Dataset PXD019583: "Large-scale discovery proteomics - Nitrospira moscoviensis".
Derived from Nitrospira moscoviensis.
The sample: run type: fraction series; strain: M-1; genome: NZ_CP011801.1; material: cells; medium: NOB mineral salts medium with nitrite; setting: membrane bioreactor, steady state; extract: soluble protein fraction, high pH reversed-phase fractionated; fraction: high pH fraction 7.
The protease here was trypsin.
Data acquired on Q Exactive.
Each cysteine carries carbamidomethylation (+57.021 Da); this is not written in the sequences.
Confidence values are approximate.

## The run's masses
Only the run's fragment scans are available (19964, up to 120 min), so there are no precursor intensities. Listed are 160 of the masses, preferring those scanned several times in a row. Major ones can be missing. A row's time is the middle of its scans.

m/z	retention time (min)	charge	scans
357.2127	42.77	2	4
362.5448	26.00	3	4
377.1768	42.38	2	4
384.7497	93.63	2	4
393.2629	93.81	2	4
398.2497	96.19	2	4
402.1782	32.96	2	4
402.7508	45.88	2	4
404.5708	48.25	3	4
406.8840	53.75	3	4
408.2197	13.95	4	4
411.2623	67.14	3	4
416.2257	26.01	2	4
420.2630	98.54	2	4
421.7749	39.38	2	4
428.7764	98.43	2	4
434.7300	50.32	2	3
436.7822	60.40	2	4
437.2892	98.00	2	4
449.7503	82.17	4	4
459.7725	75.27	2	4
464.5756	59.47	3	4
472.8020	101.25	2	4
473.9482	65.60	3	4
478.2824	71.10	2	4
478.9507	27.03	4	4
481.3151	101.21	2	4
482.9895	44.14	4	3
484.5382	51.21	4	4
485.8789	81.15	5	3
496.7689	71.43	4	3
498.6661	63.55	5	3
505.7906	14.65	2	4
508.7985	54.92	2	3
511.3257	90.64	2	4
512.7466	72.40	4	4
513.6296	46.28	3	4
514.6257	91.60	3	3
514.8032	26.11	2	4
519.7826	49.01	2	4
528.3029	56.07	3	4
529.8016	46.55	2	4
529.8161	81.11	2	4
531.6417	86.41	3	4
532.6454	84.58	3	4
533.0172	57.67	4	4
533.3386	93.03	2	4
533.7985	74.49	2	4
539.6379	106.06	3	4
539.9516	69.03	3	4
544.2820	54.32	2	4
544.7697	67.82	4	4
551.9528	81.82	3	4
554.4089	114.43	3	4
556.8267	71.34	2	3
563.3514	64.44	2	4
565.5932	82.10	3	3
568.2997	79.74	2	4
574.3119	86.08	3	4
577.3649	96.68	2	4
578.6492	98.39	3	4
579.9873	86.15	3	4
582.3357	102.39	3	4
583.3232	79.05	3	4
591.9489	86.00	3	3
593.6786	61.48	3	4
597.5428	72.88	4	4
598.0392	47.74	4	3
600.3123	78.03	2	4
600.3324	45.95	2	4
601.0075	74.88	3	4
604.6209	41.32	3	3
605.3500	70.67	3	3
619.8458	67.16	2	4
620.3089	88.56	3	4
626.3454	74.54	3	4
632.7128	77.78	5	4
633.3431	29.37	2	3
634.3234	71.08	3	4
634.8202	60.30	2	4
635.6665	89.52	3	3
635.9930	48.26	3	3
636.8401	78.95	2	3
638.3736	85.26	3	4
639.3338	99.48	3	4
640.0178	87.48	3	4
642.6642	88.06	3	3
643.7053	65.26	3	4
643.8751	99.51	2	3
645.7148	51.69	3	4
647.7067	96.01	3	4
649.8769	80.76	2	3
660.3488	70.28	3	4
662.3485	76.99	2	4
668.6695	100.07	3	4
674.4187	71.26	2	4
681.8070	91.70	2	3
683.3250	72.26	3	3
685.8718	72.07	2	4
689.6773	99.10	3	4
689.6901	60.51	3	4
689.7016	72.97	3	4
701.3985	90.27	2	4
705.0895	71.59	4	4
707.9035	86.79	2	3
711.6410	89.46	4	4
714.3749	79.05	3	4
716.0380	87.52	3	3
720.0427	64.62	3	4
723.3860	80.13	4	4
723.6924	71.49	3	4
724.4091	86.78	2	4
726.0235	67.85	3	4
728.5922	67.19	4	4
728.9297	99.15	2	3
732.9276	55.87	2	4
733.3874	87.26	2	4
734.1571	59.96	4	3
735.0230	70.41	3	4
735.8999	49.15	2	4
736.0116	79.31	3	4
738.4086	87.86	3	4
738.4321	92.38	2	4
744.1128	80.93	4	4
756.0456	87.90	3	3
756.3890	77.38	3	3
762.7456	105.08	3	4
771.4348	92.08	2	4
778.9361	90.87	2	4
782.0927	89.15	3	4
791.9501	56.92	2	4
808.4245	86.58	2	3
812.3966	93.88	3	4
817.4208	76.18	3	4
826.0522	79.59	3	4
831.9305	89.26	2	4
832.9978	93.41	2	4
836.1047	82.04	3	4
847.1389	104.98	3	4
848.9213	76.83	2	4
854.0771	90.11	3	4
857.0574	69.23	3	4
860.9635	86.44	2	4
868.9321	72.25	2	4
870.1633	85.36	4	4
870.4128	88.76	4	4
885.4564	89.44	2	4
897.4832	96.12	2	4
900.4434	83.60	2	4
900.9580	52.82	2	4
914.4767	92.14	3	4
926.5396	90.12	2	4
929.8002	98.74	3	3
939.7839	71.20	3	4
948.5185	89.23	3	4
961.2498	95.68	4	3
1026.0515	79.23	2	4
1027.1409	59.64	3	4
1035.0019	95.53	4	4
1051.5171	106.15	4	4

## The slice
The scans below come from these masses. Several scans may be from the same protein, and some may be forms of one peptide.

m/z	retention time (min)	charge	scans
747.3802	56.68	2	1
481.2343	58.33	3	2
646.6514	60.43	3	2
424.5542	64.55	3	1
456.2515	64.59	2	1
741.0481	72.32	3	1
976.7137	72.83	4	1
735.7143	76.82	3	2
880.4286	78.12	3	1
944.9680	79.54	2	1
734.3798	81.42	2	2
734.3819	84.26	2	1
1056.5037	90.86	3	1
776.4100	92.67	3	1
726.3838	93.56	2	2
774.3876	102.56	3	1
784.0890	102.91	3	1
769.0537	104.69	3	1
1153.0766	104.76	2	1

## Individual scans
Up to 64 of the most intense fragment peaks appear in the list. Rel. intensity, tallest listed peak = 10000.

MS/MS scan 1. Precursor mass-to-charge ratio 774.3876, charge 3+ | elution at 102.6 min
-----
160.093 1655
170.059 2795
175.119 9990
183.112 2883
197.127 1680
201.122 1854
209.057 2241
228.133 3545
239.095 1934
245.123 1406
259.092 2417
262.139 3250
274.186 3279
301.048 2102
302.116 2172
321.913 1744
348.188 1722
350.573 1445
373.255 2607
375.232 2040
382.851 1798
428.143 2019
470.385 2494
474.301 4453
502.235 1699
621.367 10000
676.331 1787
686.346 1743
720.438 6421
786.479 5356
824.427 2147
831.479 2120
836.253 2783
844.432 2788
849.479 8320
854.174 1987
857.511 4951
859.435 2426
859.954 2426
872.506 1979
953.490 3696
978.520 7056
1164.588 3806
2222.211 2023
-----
Candidate: LNPM(+15.99)GTVLEGEWEEVFTVVR
Conf.: firm, 99%
Protein: Thiamine-binding protein domain-containing protein (NITMOv2_1746, A0A0K2GB19)
Annotated peaks: 175.119 -> y1, 274.186 -> y2, 373.255 -> y3, 474.301 -> y4, 621.367 -> y5, 720.438 -> y6, 849.479 -> y7, 978.520 -> y8, 1164.588 -> y9, 228.133 -> b2, 824.427 -> b8-H2O, 183.112 -> int TV-H2O, 201.122 -> int TV, 259.092 -> int EE, 302.116 -> int PM(+15.99)G, 348.188 -> int VFT

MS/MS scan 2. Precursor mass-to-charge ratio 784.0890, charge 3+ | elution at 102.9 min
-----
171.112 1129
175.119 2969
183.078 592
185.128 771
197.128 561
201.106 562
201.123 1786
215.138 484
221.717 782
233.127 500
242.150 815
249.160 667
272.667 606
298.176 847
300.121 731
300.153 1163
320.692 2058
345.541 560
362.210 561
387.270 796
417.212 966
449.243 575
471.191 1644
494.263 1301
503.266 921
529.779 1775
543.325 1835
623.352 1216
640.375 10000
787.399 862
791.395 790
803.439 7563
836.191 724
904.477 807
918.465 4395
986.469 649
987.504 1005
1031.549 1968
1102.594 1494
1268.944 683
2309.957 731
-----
Candidate: ISFTVQDLTAAVALDYPPSLAR with an M+2 precursor
Conf.: firm, 99%
Protein: Glycine dehydrogenase (decarboxylating) (gcvP, A0A0K2G6R6)
Annotated peaks: 175.119 -> y1, 543.325 -> y5, 640.375 -> y6, 320.692 -> y6^2+, 803.439 -> y7, 918.465 -> y8, 1031.549 -> y9, 1102.594 -> y10, 201.123 -> b2, 449.243 -> b4, 791.395 -> b7, 904.477 -> b8, 623.352 -> y6-NH3, 987.504 -> b9-H2O, 171.112 -> int AV, 185.128 -> int AL, 197.128 -> int LT-H2O, 215.138 -> int LT, 242.150 -> int AAV, 298.176 -> int PSL, 300.153 -> int ALD

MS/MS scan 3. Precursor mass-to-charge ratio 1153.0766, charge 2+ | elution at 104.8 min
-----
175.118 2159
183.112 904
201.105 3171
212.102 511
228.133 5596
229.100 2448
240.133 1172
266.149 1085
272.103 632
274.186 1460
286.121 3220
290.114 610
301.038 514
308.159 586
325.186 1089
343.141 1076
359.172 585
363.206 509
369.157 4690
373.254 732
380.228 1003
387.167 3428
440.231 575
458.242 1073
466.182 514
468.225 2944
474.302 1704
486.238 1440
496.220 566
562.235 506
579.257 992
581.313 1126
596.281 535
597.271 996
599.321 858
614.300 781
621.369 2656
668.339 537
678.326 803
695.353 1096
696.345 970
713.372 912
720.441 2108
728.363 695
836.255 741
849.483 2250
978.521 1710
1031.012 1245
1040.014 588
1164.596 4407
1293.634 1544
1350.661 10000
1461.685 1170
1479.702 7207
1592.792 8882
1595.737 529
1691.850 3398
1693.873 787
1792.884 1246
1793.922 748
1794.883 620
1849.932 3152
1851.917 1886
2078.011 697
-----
Compared with scan 1, this peptide measures about 16.00 Da lighter. Shared peaks include that scan's y2, y3, y4, y5, y6, y7, y8 and y9.
Candidate: LNPMGTVLEGEWEEVFTVVR
Conf.: firm, 99%
Protein: Thiamine-binding protein domain-containing protein (NITMOv2_1746, A0A0K2GB19)
Annotated peaks: 175.118 -> y1, 274.186 -> y2, 373.254 -> y3, 474.302 -> y4, 621.369 -> y5, 720.441 -> y6, 849.483 -> y7, 978.521 -> y8, 1164.596 -> y9, 1293.634 -> y10, 1350.661 -> y11, 1479.702 -> y12, 1592.792 -> y13, 1691.850 -> y14, 1792.884 -> y15, 1849.932 -> y16, 2078.011 -> y18, 228.133 -> b2, 325.186 -> b3, 614.300 -> b6, 713.372 -> b7, 1461.685 -> y12-H2O, 1031.012 -> y18-NH3^2+, 308.159 -> b3-NH3, 496.220 -> b5-NH3, 596.281 -> b6-H2O, 597.271 -> b6-NH3, 695.353 -> b7-H2O, 696.345 -> b7-NH3, 201.105 -> int PM-CO, 212.102 -> int NP, 229.100 -> int PM, 272.103 -> int MGT-H2O, 286.121 -> int PMG, 290.114 -> int MGT, 343.141 -> int NPM, 387.167 -> int PMGT, 486.238 -> int PMGTV, 599.321 -> int PMGTVL

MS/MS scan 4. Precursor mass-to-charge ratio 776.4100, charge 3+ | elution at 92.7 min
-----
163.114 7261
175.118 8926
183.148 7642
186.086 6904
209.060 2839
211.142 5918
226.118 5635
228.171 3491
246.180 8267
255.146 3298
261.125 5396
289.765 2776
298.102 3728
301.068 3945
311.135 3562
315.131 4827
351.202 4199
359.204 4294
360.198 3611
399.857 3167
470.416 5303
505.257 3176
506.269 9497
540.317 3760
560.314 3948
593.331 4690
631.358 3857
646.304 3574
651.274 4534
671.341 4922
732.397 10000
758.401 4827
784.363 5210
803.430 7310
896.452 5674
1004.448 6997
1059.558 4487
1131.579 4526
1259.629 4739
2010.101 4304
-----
Candidate: LM(+15.99)IMVPGPVIEAQQATASLQGR with an M+1 precursor
Conf.: good, 95%
Protein: Nitrogen assimilation regulatory protein NtrX (ntrX, A0A0K2G9K9)
Annotated peaks: 175.118 -> y1, 360.198 -> y3, 560.314 -> y5, 631.358 -> y6, 732.397 -> y7, 803.430 -> y8, 1059.558 -> y10, 1259.629 -> y12, 261.125 -> b2, 505.257 -> b4, 758.401 -> b7, 540.317 -> b5-CH4SO, 351.202 -> int VPGP, 593.331 -> int PGPVIE

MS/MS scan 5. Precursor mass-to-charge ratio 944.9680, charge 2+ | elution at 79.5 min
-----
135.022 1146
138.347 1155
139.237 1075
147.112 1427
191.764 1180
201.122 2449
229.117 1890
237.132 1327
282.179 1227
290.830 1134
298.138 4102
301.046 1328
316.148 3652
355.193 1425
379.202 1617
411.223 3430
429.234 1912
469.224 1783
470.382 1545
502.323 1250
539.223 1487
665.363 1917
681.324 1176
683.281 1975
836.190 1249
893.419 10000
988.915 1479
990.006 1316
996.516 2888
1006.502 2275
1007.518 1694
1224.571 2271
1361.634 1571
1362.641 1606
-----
Candidate: DLSLVHSMIPLGSCTMK
Conf.: firm, 99%
Protein: Glycine dehydrogenase (decarboxylating) (gcvP, A0A0K2G6R6)
Annotated peaks: 147.112 -> y1, 379.202 -> y3, 539.223 -> y4, 683.281 -> y6, 893.419 -> y8, 1006.502 -> y9, 1224.571 -> y11, 1361.634 -> y12, 681.324 -> y12^2+, 229.117 -> b2, 316.148 -> b3, 429.234 -> b4, 665.363 -> b6, 996.516 -> b9, 298.138 -> b3-H2O, 411.223 -> b4-H2O, 201.122 -> a2, 237.132 -> int VH, 469.224 -> int HSMI, 1362.641 -> y12 isotope

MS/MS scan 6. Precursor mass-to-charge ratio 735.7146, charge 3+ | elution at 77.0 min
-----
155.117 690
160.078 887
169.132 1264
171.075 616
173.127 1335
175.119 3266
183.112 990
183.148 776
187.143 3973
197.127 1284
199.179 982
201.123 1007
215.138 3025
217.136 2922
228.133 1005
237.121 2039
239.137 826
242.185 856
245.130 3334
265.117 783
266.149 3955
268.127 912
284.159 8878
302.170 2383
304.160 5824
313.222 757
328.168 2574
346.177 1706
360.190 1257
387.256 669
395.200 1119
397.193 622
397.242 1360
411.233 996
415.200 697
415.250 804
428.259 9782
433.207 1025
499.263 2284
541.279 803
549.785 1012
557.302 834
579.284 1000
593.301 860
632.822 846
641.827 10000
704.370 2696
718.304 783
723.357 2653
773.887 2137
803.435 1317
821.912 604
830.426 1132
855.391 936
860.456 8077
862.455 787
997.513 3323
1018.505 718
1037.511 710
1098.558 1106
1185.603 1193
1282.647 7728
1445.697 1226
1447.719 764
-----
Candidate: LSTLMLTYPSTHGVFEPGVR
Conf.: firm, 99%
Protein: Glycine dehydrogenase (decarboxylating) (gcvP, A0A0K2G6R6)
Annotated peaks: 175.119 -> y1, 428.259 -> y4, 557.302 -> y5, 704.370 -> y6, 803.435 -> y7, 860.456 -> y8, 997.513 -> y9, 499.263 -> y9^2+, 1098.558 -> y10, 549.785 -> y10^2+, 1185.603 -> y11, 593.301 -> y11^2+, 1282.647 -> y12, 641.827 -> y12^2+, 1445.697 -> y13, 723.357 -> y13^2+, 773.887 -> y14^2+, 830.426 -> y15^2+, 201.123 -> b2, 302.170 -> b3, 415.250 -> b4, 411.233 -> y4-NH3, 541.279 -> y10-NH3^2+, 632.822 -> y12-H2O^2+, 821.912 -> y15-NH3^2+, 1037.511 -> y19-H2O^2+, 183.112 -> b2-H2O, 284.159 -> b3-H2O, 397.242 -> b4-H2O, 173.127 -> a2, 387.256 -> a4, 187.143 -> int TL-CO, 197.127 -> int TL-H2O, 215.138 -> int TL, 217.136 -> int LM-CO, 237.121 -> int TY-CO, 245.130 -> int LM, 265.117 -> int TY, 328.168 -> int TLM-H2O, 346.177 -> int TLM, 395.200 -> int THGV, 433.207 -> int STLM, 579.284 -> int PSTHGV

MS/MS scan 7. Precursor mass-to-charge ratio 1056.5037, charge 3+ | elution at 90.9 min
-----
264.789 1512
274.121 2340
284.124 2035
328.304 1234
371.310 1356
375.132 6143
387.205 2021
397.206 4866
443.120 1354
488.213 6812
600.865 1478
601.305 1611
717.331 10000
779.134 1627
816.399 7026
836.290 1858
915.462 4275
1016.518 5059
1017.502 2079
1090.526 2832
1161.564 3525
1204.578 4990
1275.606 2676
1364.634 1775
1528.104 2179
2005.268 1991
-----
Candidate: DVCLIPVSAHGTNPASAAMAGMTVVPVACDR
Conf.: good, 90%
Protein: Glycine dehydrogenase (decarboxylating) (gcvP, A0A0K2G6R6)
Annotated peaks: 717.331 -> y6, 816.399 -> y7, 915.462 -> y8, 1016.518 -> y9, 1204.578 -> y11, 1275.606 -> y12, 375.132 -> b3, 488.213 -> b4, 601.305 -> b5, 274.121 -> int CL, 387.205 -> int CLI

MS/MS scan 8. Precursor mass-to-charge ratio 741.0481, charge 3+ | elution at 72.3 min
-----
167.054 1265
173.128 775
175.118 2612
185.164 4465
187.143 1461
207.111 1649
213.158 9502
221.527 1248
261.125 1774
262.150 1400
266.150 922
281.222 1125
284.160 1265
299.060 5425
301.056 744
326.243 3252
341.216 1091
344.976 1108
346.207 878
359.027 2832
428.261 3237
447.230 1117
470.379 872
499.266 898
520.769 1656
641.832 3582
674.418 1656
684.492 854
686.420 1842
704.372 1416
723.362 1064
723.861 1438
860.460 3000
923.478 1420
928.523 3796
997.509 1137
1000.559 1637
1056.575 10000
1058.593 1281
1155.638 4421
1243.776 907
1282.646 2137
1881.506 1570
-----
Relative to scan 6, the neutral mass is about 16.00 Da heavier. Shared peaks include that scan's y4, y6, y8, y9, y9^2+, y12, y12^2+ and y13^2+.
Candidate: LSTLM(+15.99)LTYPSTHGVFEPGVR
Conf.: good, 90%
Protein: Glycine dehydrogenase (decarboxylating) (gcvP, A0A0K2G6R6)
Annotated peaks: 175.118 -> y1, 428.261 -> y4, 704.372 -> y6, 860.460 -> y8, 997.509 -> y9, 499.266 -> y9^2+, 1282.646 -> y12, 641.832 -> y12^2+, 723.362 -> y13^2+, 284.160 -> b3-H2O, 173.128 -> a2, 723.861 -> y13^2+ isotope

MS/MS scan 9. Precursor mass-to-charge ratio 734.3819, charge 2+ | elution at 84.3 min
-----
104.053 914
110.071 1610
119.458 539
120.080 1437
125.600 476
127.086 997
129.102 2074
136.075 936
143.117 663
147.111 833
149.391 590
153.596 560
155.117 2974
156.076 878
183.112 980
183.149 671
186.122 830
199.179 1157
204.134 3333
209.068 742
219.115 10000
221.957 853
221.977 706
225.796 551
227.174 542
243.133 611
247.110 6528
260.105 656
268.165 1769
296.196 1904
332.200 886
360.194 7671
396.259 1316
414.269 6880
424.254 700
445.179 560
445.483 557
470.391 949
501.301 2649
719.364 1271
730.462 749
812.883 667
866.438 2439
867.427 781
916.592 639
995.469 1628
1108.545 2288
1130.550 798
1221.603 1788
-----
Candidate: M(+15.99)VLLEFSMSPLGK
Conf.: firm, 99%
Protein: Thiamine-binding protein domain-containing protein (NITMOv2_1746, A0A0K2GB19)
Annotated peaks: 147.111 -> y1, 204.134 -> y2, 414.269 -> y4, 501.301 -> y5, 866.438 -> y8, 247.110 -> b2, 360.194 -> b3, 129.102 -> y1-H2O, 186.122 -> y2-H2O, 396.259 -> y4-H2O, 183.112 -> b2-CH4SO, 296.196 -> b3-CH4SO, 219.115 -> a2, 332.200 -> a3, 199.179 -> int LL-CO, 227.174 -> int LL, 243.133 -> int LE, 268.165 -> int PLG, 104.053 -> imm. M, 120.080 -> imm. F

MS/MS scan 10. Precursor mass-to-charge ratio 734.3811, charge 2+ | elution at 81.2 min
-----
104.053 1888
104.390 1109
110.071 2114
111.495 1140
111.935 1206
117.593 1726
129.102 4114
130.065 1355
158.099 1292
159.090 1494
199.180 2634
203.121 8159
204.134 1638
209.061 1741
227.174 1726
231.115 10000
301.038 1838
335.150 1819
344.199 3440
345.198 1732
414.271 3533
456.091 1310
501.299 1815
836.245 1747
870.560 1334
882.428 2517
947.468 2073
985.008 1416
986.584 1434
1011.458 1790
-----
Same precursor as scan 9, but 3 min earlier. A modification may sit on another residue here, which would move the fragments between the two sites. Shared peaks include that scan's y2, y4 and y5.
Candidate: MVLLEFSM(+15.99)SPLGK
Conf.: firm, 99%
Protein: Thiamine-binding protein domain-containing protein (NITMOv2_1746, A0A0K2GB19)
Annotated peaks: 204.134 -> y2, 414.271 -> y4, 501.299 -> y5, 882.428 -> y8, 231.115 -> b2, 344.199 -> b3, 129.102 -> y1-H2O, 203.121 -> a2, 199.180 -> int LL-CO, 227.174 -> int LL, 104.053 -> imm. M

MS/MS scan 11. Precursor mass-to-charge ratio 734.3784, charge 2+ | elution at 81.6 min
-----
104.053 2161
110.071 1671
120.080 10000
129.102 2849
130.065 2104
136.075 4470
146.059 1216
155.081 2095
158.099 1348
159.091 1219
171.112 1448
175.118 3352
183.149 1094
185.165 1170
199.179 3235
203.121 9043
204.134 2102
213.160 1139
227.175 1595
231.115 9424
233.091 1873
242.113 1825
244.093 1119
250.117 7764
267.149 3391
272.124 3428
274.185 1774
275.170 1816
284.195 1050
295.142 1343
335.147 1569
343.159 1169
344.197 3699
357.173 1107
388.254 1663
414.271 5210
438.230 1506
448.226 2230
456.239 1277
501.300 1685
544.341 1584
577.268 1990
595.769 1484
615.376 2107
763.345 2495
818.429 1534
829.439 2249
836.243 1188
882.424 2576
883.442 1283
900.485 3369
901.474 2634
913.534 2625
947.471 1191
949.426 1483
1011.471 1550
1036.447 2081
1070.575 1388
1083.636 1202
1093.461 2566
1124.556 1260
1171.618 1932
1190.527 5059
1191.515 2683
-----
Same precursor as scan 10 and at about the same time. Recurring here: that scan's b2, b3, y2, y4, y5 and y8.
Candidate: MVLLEFSM(+15.99)SPLGK
Conf.: firm, 99%
Protein: Thiamine-binding protein domain-containing protein (NITMOv2_1746, A0A0K2GB19)
Annotated peaks: 204.134 -> y2, 414.271 -> y4, 501.300 -> y5, 882.424 -> y8, 1011.471 -> y9, 1124.556 -> y10, 231.115 -> b2, 344.197 -> b3, 129.102 -> y1-H2O, 818.429 -> y8-CH4SO, 947.471 -> y9-CH4SO, 203.121 -> a2, 104.053 -> imm. M, 120.080 -> imm. F
Looks chimeric with: GDVLAVAQVAGVLGAK/2 at m/z 734.43, with 272.124 -> b3, 275.170 -> y3, 388.254 -> y4, 456.239 -> b5, 544.341 -> y6, 615.376 -> y7, 913.534 -> y10

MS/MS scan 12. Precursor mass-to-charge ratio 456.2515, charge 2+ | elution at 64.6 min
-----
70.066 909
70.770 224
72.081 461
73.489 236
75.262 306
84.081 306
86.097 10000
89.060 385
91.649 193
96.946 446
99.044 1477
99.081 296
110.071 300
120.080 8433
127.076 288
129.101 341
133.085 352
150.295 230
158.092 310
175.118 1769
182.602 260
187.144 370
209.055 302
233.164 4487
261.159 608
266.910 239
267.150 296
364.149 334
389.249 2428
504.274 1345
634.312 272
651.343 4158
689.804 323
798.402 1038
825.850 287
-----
Candidate: LFFDTIR
Conf.: firm, 99%
Protein: Glycine dehydrogenase (decarboxylating) (gcvP, A0A0K2G6R6)
Annotated peaks: 175.118 -> y1, 389.249 -> y3, 504.274 -> y4, 651.343 -> y5, 261.159 -> b2, 158.092 -> y1-NH3, 634.312 -> y5-NH3, 233.164 -> a2, 364.149 -> int FDT, 86.097 -> imm. L/I, 120.080 -> imm. F

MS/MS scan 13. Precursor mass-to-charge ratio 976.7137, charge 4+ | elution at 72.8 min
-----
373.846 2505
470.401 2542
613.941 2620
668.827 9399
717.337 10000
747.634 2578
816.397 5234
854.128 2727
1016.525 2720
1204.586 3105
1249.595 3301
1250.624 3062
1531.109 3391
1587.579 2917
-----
Candidate: AQGEGHRDVCLIPVSAHGTNPASAAMAGMTVVPVACDR with an M+1 precursor
Conf.: tentative, 45%
Lower-ranked matches: AQGEGHRDVCLIPVSAHGTN(+0.98)PASAAMAGMTVVPVACDR [speculative, 15%]
The 1 Da shift has two readings: isotope or deamidation.
Protein: Glycine dehydrogenase (decarboxylating) (gcvP, A0A0K2G6R6), if the peptide is right
Annotated peaks under the best match: 717.337 -> y6, 1016.525 -> y9, 1204.586 -> y11, 668.827 -> b12^2+

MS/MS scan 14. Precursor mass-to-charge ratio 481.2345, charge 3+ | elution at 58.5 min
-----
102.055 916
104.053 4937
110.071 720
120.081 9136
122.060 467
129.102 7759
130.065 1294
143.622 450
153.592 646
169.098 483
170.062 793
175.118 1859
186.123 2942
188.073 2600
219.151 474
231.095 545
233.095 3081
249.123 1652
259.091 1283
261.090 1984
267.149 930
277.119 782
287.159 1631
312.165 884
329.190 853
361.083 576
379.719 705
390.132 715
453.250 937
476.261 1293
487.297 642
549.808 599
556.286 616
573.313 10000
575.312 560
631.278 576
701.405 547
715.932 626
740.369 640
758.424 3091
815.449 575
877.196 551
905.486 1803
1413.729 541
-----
Candidate: MEEFFGKPFGPR
Conf.: firm, 99%
Protein: Putative periplasmic serine endoprotease DegP-like (NITMOv2_0222, A0A0K2G6R1)
Annotated peaks: 175.118 -> y1, 329.190 -> y3, 476.261 -> y4, 573.313 -> y5, 287.159 -> y5^2+, 701.405 -> y6, 758.424 -> y7, 379.719 -> y7^2+, 905.486 -> y8, 453.250 -> y8^2+, 261.090 -> b2, 390.132 -> b3, 312.165 -> y3-NH3, 556.286 -> y5-NH3, 233.095 -> a2, 186.123 -> int GK, 231.095 -> int EE-CO, 249.123 -> int EF-CO, 259.091 -> int EE, 277.119 -> int EF, 102.055 -> imm. E, 104.053 -> imm. M, 120.081 -> imm. F

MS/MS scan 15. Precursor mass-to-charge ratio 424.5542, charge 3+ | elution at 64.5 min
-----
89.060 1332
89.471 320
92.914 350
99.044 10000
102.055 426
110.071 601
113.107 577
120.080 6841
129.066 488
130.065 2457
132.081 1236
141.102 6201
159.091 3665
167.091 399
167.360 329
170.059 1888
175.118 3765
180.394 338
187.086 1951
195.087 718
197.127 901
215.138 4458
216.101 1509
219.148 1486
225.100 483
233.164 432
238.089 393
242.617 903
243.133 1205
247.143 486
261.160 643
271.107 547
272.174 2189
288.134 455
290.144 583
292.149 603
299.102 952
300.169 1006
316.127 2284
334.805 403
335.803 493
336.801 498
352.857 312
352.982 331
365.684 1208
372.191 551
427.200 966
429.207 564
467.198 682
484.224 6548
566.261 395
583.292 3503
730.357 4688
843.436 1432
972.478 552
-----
Candidate: LWEIFVGHDR
Conf.: firm, 98%
Protein: Glycine dehydrogenase (decarboxylating) (gcvP, A0A0K2G6R6)
Annotated peaks: 175.118 -> y1, 290.144 -> y2, 427.200 -> y3, 484.224 -> y4, 242.617 -> y4^2+, 583.292 -> y5, 292.149 -> y5^2+, 730.357 -> y6, 365.684 -> y6^2+, 843.436 -> y7, 972.478 -> y8, 300.169 -> b2, 429.207 -> b3, 467.198 -> y4-NH3, 566.261 -> y5-NH3, 272.174 -> a2, 167.091 -> int GH-CO, 195.087 -> int GH, 215.138 -> int EI-CO, 219.148 -> int FV-CO, 233.164 -> int IF-CO, 243.133 -> int EI, 247.143 -> int FV, 261.160 -> int IF, 288.134 -> int WE-CO, 316.127 -> int WE, 102.055 -> imm. E, 110.071 -> imm. H, 120.080 -> imm. F, 159.091 -> imm. W

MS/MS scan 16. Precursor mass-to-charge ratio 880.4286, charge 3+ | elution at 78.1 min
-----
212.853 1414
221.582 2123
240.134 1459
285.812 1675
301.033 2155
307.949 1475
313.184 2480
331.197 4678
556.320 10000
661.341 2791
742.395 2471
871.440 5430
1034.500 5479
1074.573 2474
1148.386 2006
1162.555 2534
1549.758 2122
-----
Candidate: IKEVSPEAM(+15.99)TVFQ(+0.98)QYEWPGNIR
Conf.: tentative, 40%
Lower-ranked matches: IKEVSPEAM(+15.99)TVFQQYEWPGNIR with an M+1 precursor [speculative, 20%]
The 1 Da shift has two readings: isotope or deamidation.
Protein: Nitrogen assimilation regulatory protein NtrX (ntrX, A0A0K2G9K9), if the peptide is right
Annotated peaks under the best match: 556.320 -> y5, 742.395 -> y6, 871.440 -> y7, 1034.500 -> y8, 1162.555 -> y9

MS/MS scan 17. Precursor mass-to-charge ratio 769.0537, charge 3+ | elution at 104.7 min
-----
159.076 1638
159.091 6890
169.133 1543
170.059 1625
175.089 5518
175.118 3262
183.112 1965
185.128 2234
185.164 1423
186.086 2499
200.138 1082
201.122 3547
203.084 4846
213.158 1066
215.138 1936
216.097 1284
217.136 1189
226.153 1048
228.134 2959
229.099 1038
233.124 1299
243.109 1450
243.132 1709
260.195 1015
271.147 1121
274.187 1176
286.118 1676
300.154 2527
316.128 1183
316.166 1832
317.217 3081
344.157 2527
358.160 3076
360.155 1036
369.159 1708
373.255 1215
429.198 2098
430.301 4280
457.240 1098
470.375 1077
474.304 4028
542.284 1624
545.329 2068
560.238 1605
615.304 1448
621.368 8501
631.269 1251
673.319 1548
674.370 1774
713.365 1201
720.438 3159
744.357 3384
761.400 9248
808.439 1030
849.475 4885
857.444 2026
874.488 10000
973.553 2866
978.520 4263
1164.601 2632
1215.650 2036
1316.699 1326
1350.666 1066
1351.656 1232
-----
Same neutral mass as scan 3, in a different charge state and at about the same time. Shared peaks include scan 3's y3, y4, y5, y6, y7, y8, y9 and y11.
Candidate: LNPMGTVLEGEWEEVFTVVR
Conf.: firm, 99%
Protein: Thiamine-binding protein domain-containing protein (NITMOv2_1746, A0A0K2GB19)
Annotated peaks: 175.118 -> y1, 274.187 -> y2, 373.255 -> y3, 474.304 -> y4, 621.368 -> y5, 720.438 -> y6, 849.475 -> y7, 978.520 -> y8, 1164.601 -> y9, 1350.666 -> y11, 228.134 -> b2, 713.365 -> b7, 808.439 -> b8-H2O, 200.138 -> a2, 286.118 -> int PMG, 300.154 -> int LEG, 358.160 -> int EEV, 429.198 -> int LEGE, 159.091 -> imm. W

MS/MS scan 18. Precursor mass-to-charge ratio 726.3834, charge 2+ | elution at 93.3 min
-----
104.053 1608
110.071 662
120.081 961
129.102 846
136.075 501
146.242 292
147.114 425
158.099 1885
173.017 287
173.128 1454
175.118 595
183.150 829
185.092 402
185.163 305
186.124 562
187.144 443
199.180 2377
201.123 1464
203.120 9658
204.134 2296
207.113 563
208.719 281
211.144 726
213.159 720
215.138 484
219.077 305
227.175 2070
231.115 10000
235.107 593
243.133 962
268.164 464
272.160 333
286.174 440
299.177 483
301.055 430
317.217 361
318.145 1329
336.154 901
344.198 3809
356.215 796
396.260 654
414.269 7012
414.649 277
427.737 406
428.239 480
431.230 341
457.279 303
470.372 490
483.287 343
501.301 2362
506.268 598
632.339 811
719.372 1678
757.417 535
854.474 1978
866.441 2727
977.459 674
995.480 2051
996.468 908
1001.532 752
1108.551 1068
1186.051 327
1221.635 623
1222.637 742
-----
Relative to scan 11, this peptide measures about 15.99 Da lighter. Shared peaks include scan 11's b2, b3, y2, y4 and y5. Shifted by that mass: scan 11's y8 to 866.441, y9 to 995.480.
Candidate: MVLLEFSMSPLGK
Conf.: firm, 99%
Protein: Thiamine-binding protein domain-containing protein (NITMOv2_1746, A0A0K2GB19)
Annotated peaks: 147.114 -> y1, 204.134 -> y2, 317.217 -> y3, 414.269 -> y4, 501.301 -> y5, 632.339 -> y6, 719.372 -> y7, 866.441 -> y8, 995.480 -> y9, 1221.635 -> y11, 231.115 -> b2, 344.198 -> b3, 457.279 -> b4, 129.102 -> y1-H2O, 186.124 -> y2-H2O, 396.260 -> y4-H2O, 483.287 -> y5-H2O, 203.120 -> a2, 183.150 -> int PL-CO, 185.092 -> int SP, 185.163 -> int VL-CO, 199.180 -> int LL-CO, 207.113 -> int FS-CO, 211.144 -> int PL, 213.159 -> int VL, 215.138 -> int LE-CO, 219.077 -> int SM, 227.175 -> int LL, 235.107 -> int FS, 243.133 -> int LE, 268.164 -> int PLG, 356.215 -> int LLE, 104.053 -> imm. M, 120.081 -> imm. F, 1222.637 -> y11 isotope

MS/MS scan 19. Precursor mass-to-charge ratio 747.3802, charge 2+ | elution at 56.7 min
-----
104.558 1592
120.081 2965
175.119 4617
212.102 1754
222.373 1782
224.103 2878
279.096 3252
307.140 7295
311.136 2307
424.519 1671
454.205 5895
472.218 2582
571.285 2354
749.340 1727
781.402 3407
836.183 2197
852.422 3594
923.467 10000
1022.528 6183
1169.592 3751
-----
Candidate: none found

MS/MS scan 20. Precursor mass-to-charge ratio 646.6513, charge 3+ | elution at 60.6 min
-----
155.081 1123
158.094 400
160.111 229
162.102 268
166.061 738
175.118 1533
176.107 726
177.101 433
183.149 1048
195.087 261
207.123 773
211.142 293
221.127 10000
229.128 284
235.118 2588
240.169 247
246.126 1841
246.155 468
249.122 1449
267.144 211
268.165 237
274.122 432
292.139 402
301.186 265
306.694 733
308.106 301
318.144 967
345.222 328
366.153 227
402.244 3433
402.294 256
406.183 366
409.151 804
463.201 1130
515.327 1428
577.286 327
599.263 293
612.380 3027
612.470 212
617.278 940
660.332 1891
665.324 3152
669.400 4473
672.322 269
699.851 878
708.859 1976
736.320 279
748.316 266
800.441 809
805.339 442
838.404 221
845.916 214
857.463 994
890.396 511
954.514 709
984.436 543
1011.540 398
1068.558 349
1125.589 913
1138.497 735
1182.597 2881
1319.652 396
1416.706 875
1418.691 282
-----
Candidate: TFCIPHGGGGPGMGPIGVAR
Conf.: firm, 99%
Protein: Glycine dehydrogenase (decarboxylating) (gcvP, A0A0K2G6R6)
Annotated peaks: 175.118 -> y1, 246.155 -> y2, 345.222 -> y3, 402.244 -> y4, 515.327 -> y5, 612.380 -> y6, 306.694 -> y6^2+, 669.400 -> y7, 800.441 -> y8, 857.463 -> y9, 954.514 -> y10, 1011.540 -> y11, 1068.558 -> y12, 1182.597 -> y14, 1319.652 -> y15, 660.332 -> y15^2+, 1416.706 -> y16, 708.859 -> y16^2+, 249.122 -> b2, 409.151 -> b3, 984.436 -> b10, 1138.497 -> b12, 158.094 -> y1-NH3, 229.128 -> y2-NH3, 221.127 -> a2, 155.081 -> int GP, 183.149 -> int IP-CO, 195.087 -> int HG, 207.123 -> int PH-CO, 211.142 -> int IP, 235.118 -> int PH, 246.126 -> int CI-CO, 268.165 -> int GPI, 274.122 -> int CI, 292.139 -> int PHG, 308.106 -> int FC, 406.183 -> int PHGGG, 463.201 -> int PHGGGG

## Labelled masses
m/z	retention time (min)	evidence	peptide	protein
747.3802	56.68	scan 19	not assigned	-
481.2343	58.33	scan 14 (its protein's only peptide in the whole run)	MEEFFGKPFGPR	Putative periplasmic serine endoprotease DegP-like (A0A0K2G6R1) (rests on one peptide)
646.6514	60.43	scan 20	TFCIPHGGGGPGMGPIGVAR	gcvP
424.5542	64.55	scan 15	LWEIFVGHDR	gcvP
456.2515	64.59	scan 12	LFFDTIR	gcvP
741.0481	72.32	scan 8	LSTLM(+15.99)LTYPSTHGVFEPGVR	gcvP
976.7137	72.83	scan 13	AQGEGHRDVCLIPVSAHGTNPASAAMAGMTVVPVACDR with an M+1 precursor (only a guess)	gcvP, if the peptide is right
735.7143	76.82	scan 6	LSTLMLTYPSTHGVFEPGVR	gcvP
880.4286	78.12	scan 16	IKEVSPEAM(+15.99)TVFQ(+0.98)QYEWPGNIR (only a guess)	ntrX, if the peptide is right
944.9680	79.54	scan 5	DLSLVHSMIPLGSCTMK	gcvP
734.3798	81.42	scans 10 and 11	MVLLEFSM(+15.99)SPLGK	Thiamine-binding protein domain-containing protein (A0A0K2GB19)
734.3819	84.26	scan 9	M(+15.99)VLLEFSMSPLGK	Thiamine-binding protein domain-containing protein (A0A0K2GB19)
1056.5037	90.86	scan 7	DVCLIPVSAHGTNPASAAMAGMTVVPVACDR	gcvP
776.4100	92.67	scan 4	LM(+15.99)IMVPGPVIEAQQATASLQGR with an M+1 precursor	ntrX
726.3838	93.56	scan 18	MVLLEFSMSPLGK	Thiamine-binding protein domain-containing protein (A0A0K2GB19)
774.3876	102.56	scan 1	LNPM(+15.99)GTVLEGEWEEVFTVVR	Thiamine-binding protein domain-containing protein (A0A0K2GB19)
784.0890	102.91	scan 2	ISFTVQDLTAAVALDYPPSLAR with an M+2 precursor	gcvP
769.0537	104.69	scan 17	LNPMGTVLEGEWEEVFTVVR	Thiamine-binding protein domain-containing protein (A0A0K2GB19)
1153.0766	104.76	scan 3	LNPMGTVLEGEWEEVFTVVR	Thiamine-binding protein domain-containing protein (A0A0K2GB19)

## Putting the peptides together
- Scans 1, 3, 9, 10, 11, 17 and 18: 2 peptides of Thiamine-binding protein domain-containing protein (NITMOv2_1746, A0A0K2GB19). These scans cover residues 1-13 and 37-56 of its 102 residues.
- Scans 2, 5, 6, 7, 8, 12, 15 and 20: 7 peptides of Glycine dehydrogenase (decarboxylating) (gcvP, A0A0K2G6R6). These scans cover residues 388-394, 440-471, 501-517, 598-628, 648-667 and 711-730 of its 962 residues. Scan 13 may belong here too.